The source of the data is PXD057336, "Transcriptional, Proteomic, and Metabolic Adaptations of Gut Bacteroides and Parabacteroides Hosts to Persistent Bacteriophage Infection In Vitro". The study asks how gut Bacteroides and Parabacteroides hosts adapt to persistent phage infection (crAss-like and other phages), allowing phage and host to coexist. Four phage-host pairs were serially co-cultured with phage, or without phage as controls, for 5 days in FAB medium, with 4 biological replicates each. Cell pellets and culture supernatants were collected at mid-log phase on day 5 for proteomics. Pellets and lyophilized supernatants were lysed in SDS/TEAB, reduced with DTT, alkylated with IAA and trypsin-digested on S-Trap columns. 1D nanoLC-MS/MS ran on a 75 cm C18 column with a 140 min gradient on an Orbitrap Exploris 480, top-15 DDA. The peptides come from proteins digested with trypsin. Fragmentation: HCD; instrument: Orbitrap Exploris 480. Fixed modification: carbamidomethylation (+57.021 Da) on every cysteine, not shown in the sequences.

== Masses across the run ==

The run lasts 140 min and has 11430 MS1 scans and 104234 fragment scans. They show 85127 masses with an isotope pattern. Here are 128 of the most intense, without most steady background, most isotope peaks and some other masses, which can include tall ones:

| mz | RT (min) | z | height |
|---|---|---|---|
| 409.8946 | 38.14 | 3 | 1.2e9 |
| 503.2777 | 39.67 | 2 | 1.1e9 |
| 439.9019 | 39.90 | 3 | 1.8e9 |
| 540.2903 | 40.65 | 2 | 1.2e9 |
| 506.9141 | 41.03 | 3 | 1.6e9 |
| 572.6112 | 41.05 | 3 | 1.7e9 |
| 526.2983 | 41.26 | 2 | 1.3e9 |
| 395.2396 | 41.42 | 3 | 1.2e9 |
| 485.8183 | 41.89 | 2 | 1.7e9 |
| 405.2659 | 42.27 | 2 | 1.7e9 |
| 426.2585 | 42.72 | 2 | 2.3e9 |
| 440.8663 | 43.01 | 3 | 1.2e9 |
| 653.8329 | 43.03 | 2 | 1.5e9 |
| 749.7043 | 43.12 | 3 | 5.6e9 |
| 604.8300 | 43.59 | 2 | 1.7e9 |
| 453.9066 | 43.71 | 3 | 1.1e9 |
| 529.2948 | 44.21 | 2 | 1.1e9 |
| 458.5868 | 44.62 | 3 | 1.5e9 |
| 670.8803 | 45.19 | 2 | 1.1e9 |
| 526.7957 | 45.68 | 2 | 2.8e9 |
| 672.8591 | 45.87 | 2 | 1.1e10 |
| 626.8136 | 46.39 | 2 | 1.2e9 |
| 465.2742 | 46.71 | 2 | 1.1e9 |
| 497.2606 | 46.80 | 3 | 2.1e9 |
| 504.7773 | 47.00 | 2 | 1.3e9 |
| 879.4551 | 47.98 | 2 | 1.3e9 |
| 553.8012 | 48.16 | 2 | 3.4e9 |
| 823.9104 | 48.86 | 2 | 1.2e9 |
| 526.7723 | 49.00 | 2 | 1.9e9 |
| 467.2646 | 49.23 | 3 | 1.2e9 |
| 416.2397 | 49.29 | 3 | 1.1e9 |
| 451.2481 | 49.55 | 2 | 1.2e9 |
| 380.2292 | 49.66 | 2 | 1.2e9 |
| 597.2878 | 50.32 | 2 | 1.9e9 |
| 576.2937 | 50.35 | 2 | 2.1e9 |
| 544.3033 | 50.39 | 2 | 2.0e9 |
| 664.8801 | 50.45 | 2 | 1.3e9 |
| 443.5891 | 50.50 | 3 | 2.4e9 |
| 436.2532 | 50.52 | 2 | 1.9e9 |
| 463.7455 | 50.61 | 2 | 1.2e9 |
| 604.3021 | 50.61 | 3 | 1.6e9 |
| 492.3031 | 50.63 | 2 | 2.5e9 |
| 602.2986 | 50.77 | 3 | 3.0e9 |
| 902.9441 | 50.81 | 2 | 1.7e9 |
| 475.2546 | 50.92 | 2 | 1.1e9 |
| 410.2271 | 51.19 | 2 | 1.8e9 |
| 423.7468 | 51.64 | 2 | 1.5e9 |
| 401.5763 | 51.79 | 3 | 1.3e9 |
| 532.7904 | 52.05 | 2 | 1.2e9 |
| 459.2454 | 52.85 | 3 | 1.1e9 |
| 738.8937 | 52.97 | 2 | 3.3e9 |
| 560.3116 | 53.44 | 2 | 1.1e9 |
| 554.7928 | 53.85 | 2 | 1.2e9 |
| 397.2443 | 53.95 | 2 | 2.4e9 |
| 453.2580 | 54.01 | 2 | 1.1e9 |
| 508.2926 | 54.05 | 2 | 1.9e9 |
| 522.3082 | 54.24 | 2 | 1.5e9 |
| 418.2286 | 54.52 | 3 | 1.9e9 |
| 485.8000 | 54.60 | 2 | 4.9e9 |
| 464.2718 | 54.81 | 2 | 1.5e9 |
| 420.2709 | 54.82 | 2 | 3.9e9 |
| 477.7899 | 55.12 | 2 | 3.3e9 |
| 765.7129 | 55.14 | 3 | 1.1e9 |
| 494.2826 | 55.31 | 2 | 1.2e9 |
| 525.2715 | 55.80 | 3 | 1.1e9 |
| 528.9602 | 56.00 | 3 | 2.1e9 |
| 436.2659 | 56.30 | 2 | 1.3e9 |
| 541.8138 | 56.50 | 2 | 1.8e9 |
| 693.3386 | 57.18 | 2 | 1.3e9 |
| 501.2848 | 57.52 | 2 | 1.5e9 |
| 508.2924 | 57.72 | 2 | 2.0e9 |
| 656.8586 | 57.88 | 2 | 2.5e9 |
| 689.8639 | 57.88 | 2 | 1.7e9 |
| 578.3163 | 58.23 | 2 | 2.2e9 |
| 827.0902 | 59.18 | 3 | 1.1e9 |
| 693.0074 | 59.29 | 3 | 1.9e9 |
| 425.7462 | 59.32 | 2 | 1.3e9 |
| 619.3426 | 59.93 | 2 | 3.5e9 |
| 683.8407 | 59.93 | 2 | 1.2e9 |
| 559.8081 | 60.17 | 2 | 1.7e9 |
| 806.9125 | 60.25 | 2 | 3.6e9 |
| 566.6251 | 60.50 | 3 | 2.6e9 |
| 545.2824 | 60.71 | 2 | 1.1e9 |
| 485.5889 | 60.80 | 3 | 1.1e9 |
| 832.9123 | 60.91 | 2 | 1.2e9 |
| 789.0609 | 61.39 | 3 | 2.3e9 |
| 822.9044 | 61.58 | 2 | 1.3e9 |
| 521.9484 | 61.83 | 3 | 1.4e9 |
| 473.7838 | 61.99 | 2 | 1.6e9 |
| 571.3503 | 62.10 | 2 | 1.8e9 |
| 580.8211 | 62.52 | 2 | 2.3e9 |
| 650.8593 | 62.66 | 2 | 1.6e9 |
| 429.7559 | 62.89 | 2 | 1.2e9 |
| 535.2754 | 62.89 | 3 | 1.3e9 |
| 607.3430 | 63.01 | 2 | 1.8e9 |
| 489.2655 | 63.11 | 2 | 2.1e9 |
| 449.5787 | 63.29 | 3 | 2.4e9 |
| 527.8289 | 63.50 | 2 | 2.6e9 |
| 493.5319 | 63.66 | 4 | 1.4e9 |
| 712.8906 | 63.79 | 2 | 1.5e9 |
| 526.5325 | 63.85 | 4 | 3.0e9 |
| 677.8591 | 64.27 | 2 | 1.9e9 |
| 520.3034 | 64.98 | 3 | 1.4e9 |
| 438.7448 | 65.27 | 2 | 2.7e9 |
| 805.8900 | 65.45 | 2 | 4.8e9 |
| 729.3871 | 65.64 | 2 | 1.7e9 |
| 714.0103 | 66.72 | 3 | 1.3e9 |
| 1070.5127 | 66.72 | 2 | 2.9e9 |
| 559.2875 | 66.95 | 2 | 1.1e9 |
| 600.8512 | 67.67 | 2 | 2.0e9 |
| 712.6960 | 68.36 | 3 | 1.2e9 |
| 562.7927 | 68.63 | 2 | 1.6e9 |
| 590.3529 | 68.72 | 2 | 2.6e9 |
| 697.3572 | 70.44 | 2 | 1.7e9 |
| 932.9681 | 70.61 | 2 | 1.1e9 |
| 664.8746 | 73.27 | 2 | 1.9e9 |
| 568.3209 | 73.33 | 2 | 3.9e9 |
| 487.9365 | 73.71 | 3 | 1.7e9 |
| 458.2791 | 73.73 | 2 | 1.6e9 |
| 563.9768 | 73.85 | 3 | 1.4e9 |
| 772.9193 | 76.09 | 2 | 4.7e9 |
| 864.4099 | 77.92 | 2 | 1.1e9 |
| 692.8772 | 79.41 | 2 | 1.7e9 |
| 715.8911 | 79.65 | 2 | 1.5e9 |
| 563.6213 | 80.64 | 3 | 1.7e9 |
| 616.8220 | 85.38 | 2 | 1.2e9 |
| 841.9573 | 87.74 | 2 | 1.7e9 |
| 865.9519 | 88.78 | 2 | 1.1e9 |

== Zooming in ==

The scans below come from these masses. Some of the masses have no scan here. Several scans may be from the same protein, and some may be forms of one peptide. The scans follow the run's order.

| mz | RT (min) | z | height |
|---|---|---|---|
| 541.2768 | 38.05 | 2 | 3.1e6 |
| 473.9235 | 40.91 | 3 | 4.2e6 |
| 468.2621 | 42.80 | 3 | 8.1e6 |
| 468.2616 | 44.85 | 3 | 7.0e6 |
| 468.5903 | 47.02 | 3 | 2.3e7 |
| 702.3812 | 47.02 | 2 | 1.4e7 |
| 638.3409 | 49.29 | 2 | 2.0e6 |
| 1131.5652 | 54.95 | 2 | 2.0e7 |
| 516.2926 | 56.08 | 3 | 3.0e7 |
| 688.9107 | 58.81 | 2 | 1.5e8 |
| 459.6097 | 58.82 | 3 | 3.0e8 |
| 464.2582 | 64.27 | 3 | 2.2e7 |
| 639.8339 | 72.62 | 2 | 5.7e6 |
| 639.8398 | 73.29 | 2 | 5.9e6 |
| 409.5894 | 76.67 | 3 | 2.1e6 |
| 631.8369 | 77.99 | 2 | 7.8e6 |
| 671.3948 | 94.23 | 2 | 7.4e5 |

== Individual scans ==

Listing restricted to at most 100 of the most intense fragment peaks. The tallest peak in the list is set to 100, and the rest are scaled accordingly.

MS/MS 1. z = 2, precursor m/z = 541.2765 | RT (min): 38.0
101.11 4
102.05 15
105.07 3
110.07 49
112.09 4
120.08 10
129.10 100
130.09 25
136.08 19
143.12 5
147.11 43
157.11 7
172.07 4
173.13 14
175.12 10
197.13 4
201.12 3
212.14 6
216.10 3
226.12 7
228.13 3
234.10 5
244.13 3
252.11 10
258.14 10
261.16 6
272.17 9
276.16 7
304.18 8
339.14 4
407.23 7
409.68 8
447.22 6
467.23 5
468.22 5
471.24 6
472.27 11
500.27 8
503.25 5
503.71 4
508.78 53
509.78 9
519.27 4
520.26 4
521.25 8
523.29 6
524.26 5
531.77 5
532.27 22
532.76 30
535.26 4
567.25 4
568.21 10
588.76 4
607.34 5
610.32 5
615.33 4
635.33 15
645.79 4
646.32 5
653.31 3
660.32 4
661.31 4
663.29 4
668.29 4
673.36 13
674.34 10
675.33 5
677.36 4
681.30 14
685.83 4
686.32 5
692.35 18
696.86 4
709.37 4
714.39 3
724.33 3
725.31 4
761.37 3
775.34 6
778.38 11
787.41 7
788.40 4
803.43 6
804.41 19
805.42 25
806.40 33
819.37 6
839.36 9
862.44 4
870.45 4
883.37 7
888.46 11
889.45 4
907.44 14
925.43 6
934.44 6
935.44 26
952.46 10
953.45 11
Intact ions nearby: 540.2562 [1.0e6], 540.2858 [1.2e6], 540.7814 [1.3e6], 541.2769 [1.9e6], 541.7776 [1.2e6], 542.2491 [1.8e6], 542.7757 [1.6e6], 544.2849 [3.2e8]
Ions assigned: 147.11 = y1 +K | 276.16 = y2 +E | 447.22 = y4 +GN | 778.38 = y7 +PAY | 304.18 = b2 +RF | 472.27 = b4 +PA | 635.33 = b5 +Y | 692.35 = b6 +G | 806.40 = b7 +N | 935.44 = b8 +E | 468.22 = b8^2+ | 129.10 = y1-H2O | 130.09 = y1-NH3 | 258.14 = y2-H2O | 907.44 = y8-H2O | 674.34 = b6-H2O | 675.33 = b6-NH3 | 607.34 = a5 | 532.27 = p-H2O^2+ | 532.76 = p-NH3^2+ | 101.11 = immonium K | 102.05 = immonium E | 112.09 = immonium R-NH3 | 120.08 = immonium F | 136.08 = immonium Y
Proposed peptide: RFPAYGNEK
Conf.: 99%
Source protein: Uncharacterized protein (DW712_03655, A0A3E4KXC0, Bacteroides intestinalis)
Probably mixed in: GGHSGGDIHMGLGNANK, charge 3, m/z 541.25; its peaks: 252.11 = b3 | 261.16 = y2 | 339.14 = b4 | 673.36 = y7 | 681.30 = b8

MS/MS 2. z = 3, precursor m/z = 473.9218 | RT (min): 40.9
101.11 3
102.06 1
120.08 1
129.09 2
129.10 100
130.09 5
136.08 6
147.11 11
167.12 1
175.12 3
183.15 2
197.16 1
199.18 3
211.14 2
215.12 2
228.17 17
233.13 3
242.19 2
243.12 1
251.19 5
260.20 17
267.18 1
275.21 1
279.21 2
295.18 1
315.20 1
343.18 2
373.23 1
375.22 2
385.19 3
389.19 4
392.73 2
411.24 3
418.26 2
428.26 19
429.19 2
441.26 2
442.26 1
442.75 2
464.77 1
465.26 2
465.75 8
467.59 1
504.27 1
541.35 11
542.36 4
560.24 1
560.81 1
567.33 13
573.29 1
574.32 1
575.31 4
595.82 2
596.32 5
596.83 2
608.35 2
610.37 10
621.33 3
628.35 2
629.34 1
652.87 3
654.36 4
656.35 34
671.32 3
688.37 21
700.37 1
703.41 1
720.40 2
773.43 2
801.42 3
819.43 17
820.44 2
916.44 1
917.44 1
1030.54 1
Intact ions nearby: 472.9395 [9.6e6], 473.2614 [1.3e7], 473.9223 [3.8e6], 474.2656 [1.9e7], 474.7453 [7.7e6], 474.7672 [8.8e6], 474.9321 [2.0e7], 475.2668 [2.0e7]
Ions assigned: 147.11 = y1 +K | 260.20 = y2 +L | 375.22 = y3 +D | 621.33 = y5 +VM[Oxidation] | 720.40 = y6 +V | 129.10 = b2^2+ +KK | 629.34 = b6 | 700.37 = b7 +A | 130.09 = y1-NH3 | 242.19 = y2-H2O | 773.43 = y7-H2O | 101.11 = a1 | 102.06 = immonium E
Proposed peptide: KKEN[Deamidated]GAAVVM[Oxidation]DLK
Conf.: 90%
Source protein: Uncharacterized protein (DW712_03655, A0A3E4KXC0, Bacteroides intestinalis)

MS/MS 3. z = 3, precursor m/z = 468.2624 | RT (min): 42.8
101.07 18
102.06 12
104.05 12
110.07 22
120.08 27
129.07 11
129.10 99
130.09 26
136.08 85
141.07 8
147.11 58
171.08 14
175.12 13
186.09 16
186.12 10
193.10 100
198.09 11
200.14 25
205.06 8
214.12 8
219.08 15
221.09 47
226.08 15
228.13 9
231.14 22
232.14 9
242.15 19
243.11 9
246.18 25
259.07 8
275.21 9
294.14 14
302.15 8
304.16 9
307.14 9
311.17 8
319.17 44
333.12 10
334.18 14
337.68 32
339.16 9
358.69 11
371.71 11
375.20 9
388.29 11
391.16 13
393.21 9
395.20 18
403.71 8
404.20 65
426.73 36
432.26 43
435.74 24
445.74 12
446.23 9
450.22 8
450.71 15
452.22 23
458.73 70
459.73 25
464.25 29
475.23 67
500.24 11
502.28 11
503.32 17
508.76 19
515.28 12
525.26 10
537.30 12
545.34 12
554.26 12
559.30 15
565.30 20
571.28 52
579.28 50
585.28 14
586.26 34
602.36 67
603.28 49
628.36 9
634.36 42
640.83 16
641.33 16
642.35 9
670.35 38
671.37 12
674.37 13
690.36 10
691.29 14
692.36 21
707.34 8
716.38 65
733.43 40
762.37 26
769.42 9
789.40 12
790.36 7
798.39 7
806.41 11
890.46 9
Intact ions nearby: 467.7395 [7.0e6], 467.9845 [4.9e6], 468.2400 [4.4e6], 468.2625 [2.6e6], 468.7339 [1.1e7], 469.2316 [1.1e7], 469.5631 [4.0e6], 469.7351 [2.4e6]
Ions assigned: 147.11 = y1 +K | 275.21 = y2 +K | 388.29 = y3 +L | 503.32 = y4 +D | 634.36 = y5 +M | 733.43 = y6 +V | 500.24 = b5 | 571.28 = b6 +A | 670.35 = b7 +V | 769.42 = b8 +V | 129.10 = y1-H2O | 130.09 = y1-NH3 | 554.26 = b6-NH3 | 102.06 = immonium E | 104.05 = immonium M
Proposed peptide: KENGAAVVMDLKK
Conf.: 90%
Source protein: Uncharacterized protein (DW712_03655, A0A3E4KXC0, Bacteroides intestinalis)
Probably mixed in: AGGM[Oxidation]GLISGR, charge 2, m/z 467.74; its peaks: 129.07 = b2 | 175.12 = y1 | 186.09 = b3 | 232.14 = y2 | 319.17 = y3 | 333.12 = b4 | 432.26 = y4 | 545.34 = y5 | 602.36 = y6

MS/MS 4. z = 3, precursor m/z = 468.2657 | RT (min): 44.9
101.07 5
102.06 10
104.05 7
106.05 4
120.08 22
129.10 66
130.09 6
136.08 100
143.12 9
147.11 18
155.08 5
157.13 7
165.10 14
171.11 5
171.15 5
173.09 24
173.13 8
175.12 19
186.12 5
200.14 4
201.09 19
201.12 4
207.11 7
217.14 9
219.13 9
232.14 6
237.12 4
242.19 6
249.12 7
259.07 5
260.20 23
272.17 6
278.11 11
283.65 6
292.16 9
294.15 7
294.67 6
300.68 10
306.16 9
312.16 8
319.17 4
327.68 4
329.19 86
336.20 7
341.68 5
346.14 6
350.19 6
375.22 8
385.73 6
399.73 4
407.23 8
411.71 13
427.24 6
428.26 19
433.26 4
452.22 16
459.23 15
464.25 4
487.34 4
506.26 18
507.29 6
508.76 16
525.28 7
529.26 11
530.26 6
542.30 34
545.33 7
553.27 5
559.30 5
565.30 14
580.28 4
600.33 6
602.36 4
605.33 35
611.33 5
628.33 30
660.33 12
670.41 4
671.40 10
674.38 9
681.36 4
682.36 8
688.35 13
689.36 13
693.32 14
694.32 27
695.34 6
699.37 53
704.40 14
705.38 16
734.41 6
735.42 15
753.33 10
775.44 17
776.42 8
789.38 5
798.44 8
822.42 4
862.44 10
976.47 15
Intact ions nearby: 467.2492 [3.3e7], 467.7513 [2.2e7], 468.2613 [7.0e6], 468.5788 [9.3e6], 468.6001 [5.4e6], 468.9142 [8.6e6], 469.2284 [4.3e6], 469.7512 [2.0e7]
Relative to scan 2, this peptide measures about 16.97 Da lighter. Recurring here: that scan's b2^2+, y1, y2 and y3.
Ions assigned: 147.11 = y1 +K | 260.20 = y2 +L | 375.22 = y3 +D | 506.26 = y4 +M | 605.33 = y5 +V | 704.40 = y6 +V | 775.44 = y7 +A | 129.10 = b2^2+ +KK | 628.33 = b6 | 699.37 = b7 +A | 350.19 = b7^2+ | 798.44 = b8 +V | 399.73 = b8^2+ | 130.09 = y1-NH3 | 242.19 = y2-H2O | 306.16 = b6-NH3^2+ | 681.36 = b7-H2O | 341.68 = b7-NH3^2+ | 346.14 = int(VMD) | 102.06 = immonium E | 104.05 = immonium M
Proposed peptide: KKENGAAVVMDLK
Conf.: 90%
Source protein: Uncharacterized protein (DW712_03655, A0A3E4KXC0, Bacteroides intestinalis)
Probably mixed in: KVDEGVAYNVPGR, charge 3, m/z 468.58; its peaks: 175.12 = y1 | 232.14 = y2 | 329.19 = y3 | 428.26 = y4 | 529.26 = b5 | 542.30 = y5 | 976.47 = b9

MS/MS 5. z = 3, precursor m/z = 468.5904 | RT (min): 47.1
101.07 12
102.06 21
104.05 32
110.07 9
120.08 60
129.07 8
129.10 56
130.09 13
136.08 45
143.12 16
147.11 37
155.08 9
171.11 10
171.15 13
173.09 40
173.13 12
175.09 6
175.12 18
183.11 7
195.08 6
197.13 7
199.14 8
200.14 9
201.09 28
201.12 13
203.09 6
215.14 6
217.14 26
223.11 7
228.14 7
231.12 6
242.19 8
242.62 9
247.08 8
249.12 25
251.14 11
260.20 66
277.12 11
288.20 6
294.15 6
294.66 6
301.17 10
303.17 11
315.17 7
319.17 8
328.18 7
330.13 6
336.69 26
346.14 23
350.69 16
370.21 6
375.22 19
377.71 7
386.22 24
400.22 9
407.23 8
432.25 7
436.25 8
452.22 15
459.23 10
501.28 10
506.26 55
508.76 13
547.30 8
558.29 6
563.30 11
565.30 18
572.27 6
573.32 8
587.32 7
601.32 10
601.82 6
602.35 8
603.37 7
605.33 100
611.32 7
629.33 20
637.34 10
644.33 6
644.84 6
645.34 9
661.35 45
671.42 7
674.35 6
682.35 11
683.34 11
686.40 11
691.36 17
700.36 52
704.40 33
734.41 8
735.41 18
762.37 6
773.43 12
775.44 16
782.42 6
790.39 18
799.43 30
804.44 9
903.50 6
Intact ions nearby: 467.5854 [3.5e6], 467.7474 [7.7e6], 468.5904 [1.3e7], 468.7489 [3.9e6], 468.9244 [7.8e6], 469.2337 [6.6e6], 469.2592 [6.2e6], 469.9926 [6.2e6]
Relative to scan 4, this peptide measures about 0.97 Da heavier. Recurring here: that scan's b2^2+, y1, y2, y3, y4, y5, y6 and y7. Shifted by that mass, divided by the ion's charge: that scan's b7 to 700.36, b7^2+ to 350.69, b8 to 799.43, b8^2+ to 400.22.
Ions assigned: 147.11 = y1 +K | 260.20 = y2 +L | 375.22 = y3 +D | 506.26 = y4 +M | 605.33 = y5 +V | 303.17 = y5^2+ | 704.40 = y6 +V | 775.44 = y7 +A | 903.50 = y9 +GA | 129.10 = b2^2+ +KK | 251.14 = b4^2+ +EN[Deamidated] | 558.29 = b5 +G | 629.33 = b6 +A | 315.17 = b6^2+ | 700.36 = b7 +A | 350.69 = b7^2+ | 799.43 = b8 +V | 400.22 = b8^2+ | 130.09 = y1-NH3 | 242.19 = y2-H2O | 587.32 = y5-H2O | 242.62 = b4-NH3^2+ | 611.32 = b6-H2O | 682.35 = b7-H2O | 683.34 = b7-NH3 | 101.07 = int(GA-CO) | 129.07 = int(GA) | 143.12 = int(AV-CO) | 171.11 = int(AV) | 171.15 = int(VV-CO) | 199.14 = int(VV) | 231.12 = int(VM) | 247.08 = int(MD) | 346.14 = int(VMD) | 102.06 = immonium E | 104.05 = immonium M
Proposed peptide: KKEN[Deamidated]GAAVVMDLK
Conf.: 90%
Source protein: Uncharacterized protein (DW712_03655, A0A3E4KXC0, Bacteroides intestinalis)

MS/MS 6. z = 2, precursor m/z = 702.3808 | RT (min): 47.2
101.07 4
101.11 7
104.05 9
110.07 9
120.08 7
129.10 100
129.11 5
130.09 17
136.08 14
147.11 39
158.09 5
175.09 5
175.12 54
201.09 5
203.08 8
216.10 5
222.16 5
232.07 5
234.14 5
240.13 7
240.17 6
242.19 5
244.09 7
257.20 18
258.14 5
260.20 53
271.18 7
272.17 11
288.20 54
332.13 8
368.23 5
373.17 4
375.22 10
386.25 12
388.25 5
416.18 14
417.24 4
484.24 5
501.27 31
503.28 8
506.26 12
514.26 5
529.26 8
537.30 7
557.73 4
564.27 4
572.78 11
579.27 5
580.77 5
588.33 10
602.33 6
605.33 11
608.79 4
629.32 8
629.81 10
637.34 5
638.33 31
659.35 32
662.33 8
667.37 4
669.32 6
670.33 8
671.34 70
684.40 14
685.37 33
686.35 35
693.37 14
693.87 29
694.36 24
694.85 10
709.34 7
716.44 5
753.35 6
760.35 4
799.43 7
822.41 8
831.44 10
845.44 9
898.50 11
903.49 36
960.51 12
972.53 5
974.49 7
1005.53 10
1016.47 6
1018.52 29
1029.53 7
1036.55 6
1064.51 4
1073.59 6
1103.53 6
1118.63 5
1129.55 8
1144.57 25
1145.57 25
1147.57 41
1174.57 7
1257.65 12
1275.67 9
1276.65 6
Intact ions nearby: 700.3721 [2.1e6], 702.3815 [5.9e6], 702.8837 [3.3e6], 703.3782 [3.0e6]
The same neutral mass as scan 5, in a different charge state and at about the same time. Shared peaks include that scan's b6, b8, y1, y2, y3, y4, y5 and y9.
Ions assigned: 147.11 = y1 +K | 260.20 = y2 +L | 375.22 = y3 +D | 506.26 = y4 +M | 605.33 = y5 +V | 903.49 = y9 | 1018.52 = y10 +N[Deamidated] | 1147.57 = y11 +E | 1275.67 = y12 +K | 638.33 = y12^2+ | 257.20 = b2 +KK | 386.25 = b3 +E | 501.27 = b4 +N[Deamidated] | 629.32 = b6 +GA | 799.43 = b8 +AV | 898.50 = b9 +V | 1029.53 = b10 +M | 1144.57 = b11 +D | 572.78 = b11^2+ | 1257.65 = b12 +L | 129.10 = y1-H2O | 130.09 = y1-NH3 | 242.19 = y2-H2O | 1129.55 = y11-H2O | 629.81 = y12-NH3^2+ | 240.17 = b2-NH3 | 368.23 = b3-H2O | 484.24 = b4-NH3 | 564.27 = b11-NH3^2+ | 101.11 = a1 | 693.37 = p-H2O^2+ | 693.87 = p-NH3^2+ | 244.09 = int(N[Deamidated]GA) | 373.17 = int(KEN[Deamidated]) | 104.05 = immonium M | 1145.57 = b11 isotope
Proposed peptide: KKEN[Deamidated]GAAVVMDLK
Conf.: 99%
Source protein: Uncharacterized protein (DW712_03655, A0A3E4KXC0, Bacteroides intestinalis)

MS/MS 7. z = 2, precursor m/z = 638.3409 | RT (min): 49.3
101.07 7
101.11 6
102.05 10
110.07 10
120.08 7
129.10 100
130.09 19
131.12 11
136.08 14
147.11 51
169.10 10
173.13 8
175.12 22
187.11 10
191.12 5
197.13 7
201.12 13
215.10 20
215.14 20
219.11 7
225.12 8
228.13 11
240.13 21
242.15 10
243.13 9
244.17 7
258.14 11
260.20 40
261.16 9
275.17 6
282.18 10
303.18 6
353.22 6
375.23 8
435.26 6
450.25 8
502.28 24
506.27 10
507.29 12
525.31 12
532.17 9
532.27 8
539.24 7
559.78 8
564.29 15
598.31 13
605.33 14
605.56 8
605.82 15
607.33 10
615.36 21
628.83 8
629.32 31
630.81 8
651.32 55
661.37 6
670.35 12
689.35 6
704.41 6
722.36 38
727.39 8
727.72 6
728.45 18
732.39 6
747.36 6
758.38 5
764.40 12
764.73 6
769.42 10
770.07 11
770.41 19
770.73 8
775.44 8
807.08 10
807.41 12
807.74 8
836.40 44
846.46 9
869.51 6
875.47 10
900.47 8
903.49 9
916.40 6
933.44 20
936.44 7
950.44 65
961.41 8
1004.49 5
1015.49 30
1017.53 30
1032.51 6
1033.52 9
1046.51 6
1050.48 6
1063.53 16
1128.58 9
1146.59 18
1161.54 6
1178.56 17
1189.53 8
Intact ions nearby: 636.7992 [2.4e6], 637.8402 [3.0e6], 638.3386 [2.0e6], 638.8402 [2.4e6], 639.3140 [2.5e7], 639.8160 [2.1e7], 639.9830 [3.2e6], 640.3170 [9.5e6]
Ions assigned: 147.11 = y1 +K | 260.20 = y2 +L | 375.23 = y3 +D | 506.27 = y4 +M | 605.33 = y5 +V | 704.41 = y6 +V | 775.44 = y7 +A | 846.46 = y8 +A | 903.49 = y9 +G | 1017.53 = y10 +N | 1146.59 = y11 +E | 258.14 = b2 +KE | 670.35 = b7 | 769.42 = b8 +V | 900.47 = b9 +M | 1015.49 = b10 +D | 1128.58 = b11 +L | 129.10 = y1-H2O | 130.09 = y1-NH3 | 240.13 = b2-H2O | 101.11 = a1 | 628.83 = p-H2O^2+ | 629.32 = p-NH3^2+ | 242.15 = int(AAV) | 102.05 = immonium E
Proposed peptide: KENGAAVVMDLK at M+1
Conf.: 99%
Source protein: Uncharacterized protein (DW712_03655, A0A3E4KXC0, Bacteroides intestinalis)

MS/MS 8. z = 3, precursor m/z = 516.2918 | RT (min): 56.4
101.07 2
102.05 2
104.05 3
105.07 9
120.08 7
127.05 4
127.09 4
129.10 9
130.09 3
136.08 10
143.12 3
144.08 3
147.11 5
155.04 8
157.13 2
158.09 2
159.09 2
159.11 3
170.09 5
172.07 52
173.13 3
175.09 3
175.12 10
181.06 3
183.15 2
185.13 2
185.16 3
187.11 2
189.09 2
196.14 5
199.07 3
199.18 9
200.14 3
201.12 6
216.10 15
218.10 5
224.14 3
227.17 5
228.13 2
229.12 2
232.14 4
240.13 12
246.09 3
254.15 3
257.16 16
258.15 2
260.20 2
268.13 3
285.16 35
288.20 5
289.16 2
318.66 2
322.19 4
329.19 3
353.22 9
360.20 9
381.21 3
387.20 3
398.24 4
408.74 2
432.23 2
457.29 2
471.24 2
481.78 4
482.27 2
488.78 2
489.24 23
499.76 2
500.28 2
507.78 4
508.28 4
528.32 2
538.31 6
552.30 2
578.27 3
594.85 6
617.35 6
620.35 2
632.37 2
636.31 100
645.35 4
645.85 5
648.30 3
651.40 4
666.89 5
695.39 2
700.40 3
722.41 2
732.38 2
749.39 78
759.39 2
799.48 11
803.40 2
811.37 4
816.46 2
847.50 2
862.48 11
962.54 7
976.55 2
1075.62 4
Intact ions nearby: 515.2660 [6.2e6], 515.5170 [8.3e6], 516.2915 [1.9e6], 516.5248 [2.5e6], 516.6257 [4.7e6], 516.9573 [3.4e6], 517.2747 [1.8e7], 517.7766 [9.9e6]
Ions assigned: 175.12 = y1 +R | 847.50 = y7 | 976.55 = y8 +E | 488.78 = y8^2+ | 1075.62 = y9 +V | 538.31 = y9^2+ | 594.85 = y10^2+ +I | 651.40 = y11^2+ +L | 246.09 = b2 +NM | 158.09 = y1-NH3 | 528.32 = y4-H2O | 218.10 = a2 | 102.05 = immonium E | 104.05 = immonium M
Proposed peptide: NMLIVESLTDKKR
Conf.: 90%
Source protein: Uncharacterized protein (DW712_03655, A0A3E4KXC0, Bacteroides intestinalis)
Probably mixed in: GNILFEQGR, charge 2, m/z 517.27; its peaks: 172.07 = b2 | 232.14 = y2 | 285.16 = b3 | 360.20 = y3 | 398.24 = b4 | 489.24 = y4 | 636.31 = y5 | 749.39 = y6 | 862.48 = y7

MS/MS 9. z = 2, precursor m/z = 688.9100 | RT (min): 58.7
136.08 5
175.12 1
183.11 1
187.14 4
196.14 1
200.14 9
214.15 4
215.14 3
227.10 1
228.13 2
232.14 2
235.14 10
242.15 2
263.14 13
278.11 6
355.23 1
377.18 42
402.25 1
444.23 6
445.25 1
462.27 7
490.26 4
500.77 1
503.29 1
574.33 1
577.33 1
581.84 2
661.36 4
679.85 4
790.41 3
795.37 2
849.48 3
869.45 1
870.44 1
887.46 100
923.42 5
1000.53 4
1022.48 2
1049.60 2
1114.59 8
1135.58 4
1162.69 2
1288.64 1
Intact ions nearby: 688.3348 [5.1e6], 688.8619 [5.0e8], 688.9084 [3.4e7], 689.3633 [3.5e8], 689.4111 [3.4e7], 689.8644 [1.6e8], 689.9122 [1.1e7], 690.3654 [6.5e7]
Ions assigned: 577.33 = y5 | 849.48 = y8 +SGK | 1049.60 = y10 +SI | 1162.69 = y11 +L | 581.84 = y11^2+ | 215.14 = b2 +TI | 462.27 = y4-H2O | 187.14 = a2 | 136.08 = immonium Y
Proposed peptide: TILSISGKPGLYK
Conf.: 90%
Source protein: Uncharacterized protein (DW712_03655, A0A3E4KXC0, Bacteroides intestinalis)
Probably mixed in: VYNIPESATAVGR, charge 2, m/z 688.86; its peaks: 175.12 = y1 | 232.14 = y2 | 263.14 = b2 | 377.18 = b3 | 402.25 = y4 | 490.26 = b4 | 503.29 = y5 | 574.33 = y6 | 661.36 = y7 | 790.41 = y8 | 887.46 = y9 | 1000.53 = y10 | 1114.59 = y11

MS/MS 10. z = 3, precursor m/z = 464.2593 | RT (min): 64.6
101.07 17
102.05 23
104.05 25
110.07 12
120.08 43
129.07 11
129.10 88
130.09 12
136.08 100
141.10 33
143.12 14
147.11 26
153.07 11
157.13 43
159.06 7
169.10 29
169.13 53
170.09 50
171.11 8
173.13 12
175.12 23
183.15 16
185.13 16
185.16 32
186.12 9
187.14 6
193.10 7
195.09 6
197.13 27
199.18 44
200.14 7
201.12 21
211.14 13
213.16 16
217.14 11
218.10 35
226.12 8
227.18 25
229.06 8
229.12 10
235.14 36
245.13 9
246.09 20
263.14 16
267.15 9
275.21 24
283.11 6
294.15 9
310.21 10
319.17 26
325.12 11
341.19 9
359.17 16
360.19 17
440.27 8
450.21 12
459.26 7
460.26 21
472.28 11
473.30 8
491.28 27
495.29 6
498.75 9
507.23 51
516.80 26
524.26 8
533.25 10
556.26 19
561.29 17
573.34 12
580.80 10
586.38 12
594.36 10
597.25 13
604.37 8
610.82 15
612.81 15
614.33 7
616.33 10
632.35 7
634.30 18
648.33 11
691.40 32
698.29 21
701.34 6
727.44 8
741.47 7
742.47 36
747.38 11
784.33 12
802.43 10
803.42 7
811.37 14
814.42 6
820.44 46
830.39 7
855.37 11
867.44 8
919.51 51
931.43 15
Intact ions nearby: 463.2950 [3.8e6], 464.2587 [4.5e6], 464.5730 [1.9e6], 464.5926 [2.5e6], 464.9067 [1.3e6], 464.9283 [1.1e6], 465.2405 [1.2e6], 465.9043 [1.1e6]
Against scan 8, this peptide measures about 156.10 Da lighter. Recurring here: that scan's b2. Shifted by that mass, divided by the ion's charge: scan 8's y7 to 691.40 (y6 here), y8 to 820.44 (y7 here), y9 to 919.51 (y8 here), y9^2+ to 460.26 (y8^2+ here), y10^2+ to 516.80 (y9^2+ here).
Ions assigned: 147.11 = y1 +K | 275.21 = y2 +K | 491.28 = y4 +TD | 604.37 = y5 +L | 691.40 = y6 +S | 820.44 = y7 +E | 919.51 = y8 +V | 460.26 = y8^2+ | 516.80 = y9^2+ +I | 573.34 = y10^2+ +L | 246.09 = b2 +NM | 359.17 = b3 +L | 129.10 = y1-H2O | 130.09 = y1-NH3 | 802.43 = y7-H2O | 803.42 = y7-NH3 | 229.06 = b2-NH3 | 218.10 = a2 | 102.05 = immonium E | 104.05 = immonium M
Proposed peptide: NMLIVESLTDKK
Conf.: 99%
Source protein: Uncharacterized protein (DW712_03655, A0A3E4KXC0, Bacteroides intestinalis)
Probably mixed in: GAPIVVAGGYGMGSR, charge 3, m/z 464.57; its peaks: 129.07 = b2 | 175.12 = y1 | 226.12 = b3 | 319.17 = y3 | 507.23 = y5 | 855.37 = y9

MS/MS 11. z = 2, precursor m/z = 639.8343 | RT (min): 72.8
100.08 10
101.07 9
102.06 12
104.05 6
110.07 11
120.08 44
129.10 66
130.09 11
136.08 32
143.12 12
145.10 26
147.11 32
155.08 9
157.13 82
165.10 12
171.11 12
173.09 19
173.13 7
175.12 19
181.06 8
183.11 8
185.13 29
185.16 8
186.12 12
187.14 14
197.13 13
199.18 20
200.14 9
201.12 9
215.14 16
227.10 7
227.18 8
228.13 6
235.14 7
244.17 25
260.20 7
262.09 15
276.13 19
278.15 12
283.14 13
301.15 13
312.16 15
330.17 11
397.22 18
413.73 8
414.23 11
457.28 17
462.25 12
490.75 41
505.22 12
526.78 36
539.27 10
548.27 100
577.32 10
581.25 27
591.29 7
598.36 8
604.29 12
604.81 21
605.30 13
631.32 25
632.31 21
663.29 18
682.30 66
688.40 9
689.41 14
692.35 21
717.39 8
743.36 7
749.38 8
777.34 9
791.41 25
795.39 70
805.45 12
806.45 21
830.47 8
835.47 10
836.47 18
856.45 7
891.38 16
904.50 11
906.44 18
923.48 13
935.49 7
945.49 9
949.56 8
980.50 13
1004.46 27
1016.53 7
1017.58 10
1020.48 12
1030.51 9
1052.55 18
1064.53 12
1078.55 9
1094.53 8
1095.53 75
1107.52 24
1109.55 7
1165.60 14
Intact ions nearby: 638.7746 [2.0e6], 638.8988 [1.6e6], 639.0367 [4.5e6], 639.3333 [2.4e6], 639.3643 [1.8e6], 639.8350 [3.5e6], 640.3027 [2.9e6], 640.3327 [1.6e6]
Ions assigned: 147.11 = y1 +K | 692.35 = y6 | 791.41 = y7 +V | 904.50 = y8 +I | 1017.58 = y9 +L | 262.09 = b2 +NM[Oxidation] | 129.10 = y1-H2O | 130.09 = y1-NH3 | 631.32 = p-NH3^2+ | 102.06 = immonium E | 104.05 = immonium M
Proposed peptide: NM[Oxidation]LIVESLTDK
Conf.: 90%
Source protein: Uncharacterized protein (DW712_03655, A0A3E4KXC0, Bacteroides intestinalis)
Probably mixed in: ATSNDVDWLMK, charge 2, m/z 640.30; its peaks: 173.09 = b2 | 278.15 = y2 | 577.32 = y4 | 906.44 = y7 | 1020.48 = y8 | 1107.52 = y9

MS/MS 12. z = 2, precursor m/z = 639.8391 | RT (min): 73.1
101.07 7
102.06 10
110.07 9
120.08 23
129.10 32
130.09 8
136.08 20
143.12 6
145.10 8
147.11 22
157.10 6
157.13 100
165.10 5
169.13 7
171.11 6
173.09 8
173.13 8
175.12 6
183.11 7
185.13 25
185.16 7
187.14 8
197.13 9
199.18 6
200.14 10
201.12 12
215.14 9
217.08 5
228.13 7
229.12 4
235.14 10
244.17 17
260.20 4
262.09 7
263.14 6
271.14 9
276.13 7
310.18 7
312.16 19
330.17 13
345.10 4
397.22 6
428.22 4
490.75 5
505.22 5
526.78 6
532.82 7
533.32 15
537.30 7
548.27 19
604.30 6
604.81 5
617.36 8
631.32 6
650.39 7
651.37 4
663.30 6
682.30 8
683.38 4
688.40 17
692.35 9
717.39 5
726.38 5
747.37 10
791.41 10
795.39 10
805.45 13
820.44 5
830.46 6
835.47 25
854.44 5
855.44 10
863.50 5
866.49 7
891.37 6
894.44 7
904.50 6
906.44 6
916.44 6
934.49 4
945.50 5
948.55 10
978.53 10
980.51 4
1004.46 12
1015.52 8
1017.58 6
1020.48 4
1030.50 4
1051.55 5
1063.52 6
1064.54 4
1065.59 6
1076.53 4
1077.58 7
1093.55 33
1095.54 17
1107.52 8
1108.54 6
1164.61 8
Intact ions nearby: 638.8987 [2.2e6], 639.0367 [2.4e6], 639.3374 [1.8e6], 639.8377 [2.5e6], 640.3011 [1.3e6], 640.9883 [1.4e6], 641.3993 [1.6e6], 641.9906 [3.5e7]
Ions assigned: 147.11 = y1 +K | 310.18 = y2 +Y | 537.30 = y4 +NI | 650.39 = y5 +L | 863.50 = y7 +NV | 978.53 = y8 +D | 1093.55 = y9 +D | 185.13 = b2 +AI | 129.10 = y1-H2O | 130.09 = y1-NH3 | 1076.53 = y9-NH3 | 157.13 = a2 | 345.10 = int(DDN) | 136.08 = immonium Y
Proposed peptide: AIDDNVLNIYK at M+1
Conf.: 90%
Source protein: ROK family protein (DWX27_13795, A0A3E4KXF6, Bacteroides intestinalis)
Probably mixed in: ATSNDVDWLMK, charge 2, m/z 640.30; its peaks: 173.09 = b2 | 692.35 = y5 | 791.41 = y6 | 906.44 = y7 | 1020.48 = y8 | 1107.52 = y9

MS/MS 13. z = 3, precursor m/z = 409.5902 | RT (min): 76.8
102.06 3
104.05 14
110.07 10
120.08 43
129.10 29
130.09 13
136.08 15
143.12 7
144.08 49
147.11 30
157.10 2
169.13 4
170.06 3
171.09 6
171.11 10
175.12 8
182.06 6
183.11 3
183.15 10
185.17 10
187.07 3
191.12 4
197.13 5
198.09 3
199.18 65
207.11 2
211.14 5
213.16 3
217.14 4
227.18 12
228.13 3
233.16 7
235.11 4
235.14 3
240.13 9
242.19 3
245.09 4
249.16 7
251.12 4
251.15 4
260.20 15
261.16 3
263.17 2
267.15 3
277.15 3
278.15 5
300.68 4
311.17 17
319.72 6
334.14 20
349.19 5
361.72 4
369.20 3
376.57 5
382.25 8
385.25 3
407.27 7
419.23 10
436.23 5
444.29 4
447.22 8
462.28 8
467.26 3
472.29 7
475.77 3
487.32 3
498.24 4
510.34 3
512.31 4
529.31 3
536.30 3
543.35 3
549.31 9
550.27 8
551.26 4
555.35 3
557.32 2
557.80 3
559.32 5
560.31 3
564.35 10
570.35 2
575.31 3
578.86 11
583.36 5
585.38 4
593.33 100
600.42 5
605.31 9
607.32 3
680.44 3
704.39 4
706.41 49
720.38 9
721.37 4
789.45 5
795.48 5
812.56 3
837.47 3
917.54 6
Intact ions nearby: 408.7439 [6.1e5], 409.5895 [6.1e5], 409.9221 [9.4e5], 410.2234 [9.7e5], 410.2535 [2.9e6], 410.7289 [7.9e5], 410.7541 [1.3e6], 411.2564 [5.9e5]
Ions assigned: 147.11 = y1 +K | 278.15 = y2 +M | 349.19 = y3 +A | 462.28 = y4 +L | 789.45 = y7 +DVL | 917.54 = y8 +K | 564.35 = y10^2+ +PL | 376.57 = y10^3+ | 197.13 = b2 +VP | 129.10 = y1-H2O | 130.09 = y1-NH3 | 211.14 = b4-NH3^2+ | 169.13 = a2 | 104.05 = immonium M
Proposed peptide: VPLKDVLLAMK
Conf.: 90%
Source protein: Uncharacterized protein (DW712_03655, A0A3E4KXC0, Bacteroides intestinalis)

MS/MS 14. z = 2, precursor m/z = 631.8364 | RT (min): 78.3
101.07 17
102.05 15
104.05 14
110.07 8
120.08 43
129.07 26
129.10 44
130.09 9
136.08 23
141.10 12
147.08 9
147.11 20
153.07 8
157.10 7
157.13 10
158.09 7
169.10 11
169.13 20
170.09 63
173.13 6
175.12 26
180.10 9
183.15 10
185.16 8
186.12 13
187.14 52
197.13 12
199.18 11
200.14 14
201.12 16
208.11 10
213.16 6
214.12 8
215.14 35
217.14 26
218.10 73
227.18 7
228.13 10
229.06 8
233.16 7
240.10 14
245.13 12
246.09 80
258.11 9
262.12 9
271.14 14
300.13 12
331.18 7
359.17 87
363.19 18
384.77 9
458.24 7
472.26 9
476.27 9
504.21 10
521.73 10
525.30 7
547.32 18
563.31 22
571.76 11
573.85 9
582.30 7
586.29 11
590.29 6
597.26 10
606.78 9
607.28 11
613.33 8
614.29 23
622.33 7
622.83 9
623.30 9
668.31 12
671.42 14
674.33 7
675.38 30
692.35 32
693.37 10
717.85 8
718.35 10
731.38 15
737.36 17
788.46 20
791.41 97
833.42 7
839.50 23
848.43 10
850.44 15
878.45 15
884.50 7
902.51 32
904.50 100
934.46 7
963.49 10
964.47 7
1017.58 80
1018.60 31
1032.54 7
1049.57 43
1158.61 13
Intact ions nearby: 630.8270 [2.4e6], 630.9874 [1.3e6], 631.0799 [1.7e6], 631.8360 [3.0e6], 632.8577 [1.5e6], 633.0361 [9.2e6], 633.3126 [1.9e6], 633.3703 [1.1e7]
Relative to scan 11, this peptide measures about 16.00 Da lighter. The peaks in common include that scan's y1, y6, y7, y8 and y9. Shifted by that mass: that scan's b2 to 246.09.
Ions assigned: 147.11 = y1 +K | 363.19 = y3 +TD | 563.31 = y5 +SL | 692.35 = y6 +E | 791.41 = y7 +V | 904.50 = y8 +I | 1017.58 = y9 +L | 246.09 = b2 +NM | 359.17 = b3 +L | 472.26 = b4 +I | 129.10 = y1-H2O | 130.09 = y1-NH3 | 229.06 = b2-NH3 | 218.10 = a2 | 331.18 = a3 | 622.83 = p-H2O^2+ | 102.05 = immonium E | 104.05 = immonium M
Proposed peptide: NMLIVESLTDK
Conf.: 99%
Source protein: Uncharacterized protein (DW712_03655, A0A3E4KXC0, Bacteroides intestinalis)
Probably mixed in: TLFNLQSTIAR, charge 2, m/z 632.36; its peaks: 175.12 = y1 | 215.14 = b2 | 547.32 = y5 | 675.38 = y6 | 788.46 = y7 | 902.51 = y8 | 1049.57 = y9

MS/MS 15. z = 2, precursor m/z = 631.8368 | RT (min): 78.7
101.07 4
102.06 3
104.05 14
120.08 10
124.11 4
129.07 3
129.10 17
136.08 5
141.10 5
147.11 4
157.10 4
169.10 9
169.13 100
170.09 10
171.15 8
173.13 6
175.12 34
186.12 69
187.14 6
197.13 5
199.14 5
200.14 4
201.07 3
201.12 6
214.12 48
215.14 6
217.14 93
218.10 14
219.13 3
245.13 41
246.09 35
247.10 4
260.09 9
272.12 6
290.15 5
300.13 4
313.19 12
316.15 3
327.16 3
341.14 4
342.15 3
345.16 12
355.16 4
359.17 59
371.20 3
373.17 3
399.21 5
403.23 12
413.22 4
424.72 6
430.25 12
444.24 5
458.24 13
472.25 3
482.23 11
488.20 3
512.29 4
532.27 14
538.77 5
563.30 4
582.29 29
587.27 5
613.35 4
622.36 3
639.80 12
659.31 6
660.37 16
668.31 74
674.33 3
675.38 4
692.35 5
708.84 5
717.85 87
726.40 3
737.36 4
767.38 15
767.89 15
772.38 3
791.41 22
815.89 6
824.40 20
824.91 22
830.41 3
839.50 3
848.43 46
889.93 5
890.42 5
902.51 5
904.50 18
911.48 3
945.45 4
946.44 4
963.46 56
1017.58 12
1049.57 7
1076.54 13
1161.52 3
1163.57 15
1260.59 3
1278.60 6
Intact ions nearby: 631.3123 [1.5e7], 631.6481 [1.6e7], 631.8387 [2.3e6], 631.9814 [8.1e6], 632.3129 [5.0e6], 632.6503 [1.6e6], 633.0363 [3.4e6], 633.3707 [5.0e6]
Same precursor as scan 14 and at about the same time. Recurring here: that scan's b3, b4, y1, y5, y6, y7, y8 and y9.
Ions assigned: 147.11 = y1 +K | 563.30 = y5 | 692.35 = y6 +E | 791.41 = y7 +V | 904.50 = y8 +I | 1017.58 = y9 +L | 246.09 = b2 +NM | 359.17 = b3 +L | 472.25 = b4 +I | 129.10 = y1-H2O | 674.33 = y6-H2O | 444.24 = y8-NH3^2+ | 342.15 = b3-NH3 | 218.10 = a2 | 102.06 = immonium E | 104.05 = immonium M
Proposed peptide: NMLIVESLTDK
Conf.: 90%
Source protein: Uncharacterized protein (DW712_03655, A0A3E4KXC0, Bacteroides intestinalis)
Probably mixed in: LMNVVGDSIDGMKELDR, charge 3, m/z 631.31; its peaks: 175.12 = y1 | 245.13 = b2 | 290.15 = y2 | 403.23 = y3 | 458.24 = b4 | 532.27 = y4 | 660.37 = y5 | 848.43 = y7 | 963.46 = y8 | 1076.54 = y9 | 1163.57 = y10 | 1278.60 = y11

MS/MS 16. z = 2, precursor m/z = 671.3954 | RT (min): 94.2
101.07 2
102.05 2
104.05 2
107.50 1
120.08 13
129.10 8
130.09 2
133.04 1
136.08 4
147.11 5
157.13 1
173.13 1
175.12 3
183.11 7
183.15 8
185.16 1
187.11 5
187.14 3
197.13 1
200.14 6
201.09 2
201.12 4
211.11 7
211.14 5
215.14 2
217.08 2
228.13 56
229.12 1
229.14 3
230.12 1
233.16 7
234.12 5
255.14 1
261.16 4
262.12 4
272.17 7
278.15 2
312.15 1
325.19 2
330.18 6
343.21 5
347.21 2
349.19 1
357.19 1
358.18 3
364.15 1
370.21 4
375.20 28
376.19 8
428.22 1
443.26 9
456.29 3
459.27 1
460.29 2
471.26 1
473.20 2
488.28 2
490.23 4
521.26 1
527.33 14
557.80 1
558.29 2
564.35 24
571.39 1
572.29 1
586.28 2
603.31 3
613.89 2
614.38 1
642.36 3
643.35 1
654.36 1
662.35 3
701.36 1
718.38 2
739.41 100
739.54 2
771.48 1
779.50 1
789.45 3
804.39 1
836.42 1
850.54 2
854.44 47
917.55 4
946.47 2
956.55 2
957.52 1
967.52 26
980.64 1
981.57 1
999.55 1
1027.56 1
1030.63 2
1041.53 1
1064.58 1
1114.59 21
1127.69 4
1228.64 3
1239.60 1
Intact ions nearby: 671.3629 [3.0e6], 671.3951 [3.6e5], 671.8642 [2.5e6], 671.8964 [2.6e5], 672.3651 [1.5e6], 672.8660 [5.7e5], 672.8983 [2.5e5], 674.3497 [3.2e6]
Compared with scan 13, the neutral mass is about 115.03 Da heavier. The peaks in common include scan 13's y1, y2, y3, y7, y8 and y10^2+. Shifted by that mass: that scan's b2 to 312.15 (b3 here).
Ions assigned: 147.11 = y1 +K | 278.15 = y2 +M | 349.19 = y3 +A | 789.45 = y7 | 917.55 = y8 +K | 459.27 = y8^2+ | 1030.63 = y9 +L | 1127.69 = y10 +P | 564.35 = y10^2+ | 613.89 = y11^2+ +V | 312.15 = b3 +DVP | 129.10 = y1-H2O | 130.09 = y1-NH3 | 187.11 = a2 | 104.05 = immonium M
Proposed peptide: DVPLKDVLLAMK
Conf.: 90%
Source protein: Uncharacterized protein (DW712_03655, A0A3E4KXC0, Bacteroides intestinalis)

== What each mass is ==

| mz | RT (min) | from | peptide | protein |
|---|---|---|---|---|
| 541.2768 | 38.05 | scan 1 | RFPAYGNEK | Uncharacterized protein (A0A3E4KXC0) |
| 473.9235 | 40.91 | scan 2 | KKEN[Deamidated]GAAVVM[Oxidation]DLK | Uncharacterized protein (A0A3E4KXC0) |
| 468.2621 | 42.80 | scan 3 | KENGAAVVMDLKK | Uncharacterized protein (A0A3E4KXC0) |
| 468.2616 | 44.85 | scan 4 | KKENGAAVVMDLK | Uncharacterized protein (A0A3E4KXC0) |
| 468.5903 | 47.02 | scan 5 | KKEN[Deamidated]GAAVVMDLK | Uncharacterized protein (A0A3E4KXC0) |
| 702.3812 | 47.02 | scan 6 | KKEN[Deamidated]GAAVVMDLK | Uncharacterized protein (A0A3E4KXC0) |
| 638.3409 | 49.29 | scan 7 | KENGAAVVMDLK at M+1 | Uncharacterized protein (A0A3E4KXC0) |
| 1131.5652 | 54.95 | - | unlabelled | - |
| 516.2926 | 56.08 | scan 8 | NMLIVESLTDKKR | Uncharacterized protein (A0A3E4KXC0) |
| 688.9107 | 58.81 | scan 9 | TILSISGKPGLYK | Uncharacterized protein (A0A3E4KXC0) |
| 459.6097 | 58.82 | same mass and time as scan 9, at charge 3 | TILSISGKPGLYK | Uncharacterized protein (A0A3E4KXC0) |
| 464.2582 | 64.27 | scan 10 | NMLIVESLTDKK | Uncharacterized protein (A0A3E4KXC0) |
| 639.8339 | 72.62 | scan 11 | NM[Oxidation]LIVESLTDK | Uncharacterized protein (A0A3E4KXC0) |
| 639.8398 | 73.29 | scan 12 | AIDDNVLNIYK at M+1 | ROK family protein (A0A3E4KXF6) |
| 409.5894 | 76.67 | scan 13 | VPLKDVLLAMK | Uncharacterized protein (A0A3E4KXC0) |
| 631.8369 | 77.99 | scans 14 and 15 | NMLIVESLTDK | Uncharacterized protein (A0A3E4KXC0) |
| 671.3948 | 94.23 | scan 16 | DVPLKDVLLAMK | Uncharacterized protein (A0A3E4KXC0) |

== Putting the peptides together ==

- Scans 1, 2, 3, 4, 5, 6, 7, 8, 9, 10, 11, 13, 14, 15 and 16: 10 peptides of Uncharacterized protein (DW712_03655, A0A3E4KXC0, Bacteroides intestinalis). These scans cover residues 4-16, 23-43 and 58-83 of its 143 residues.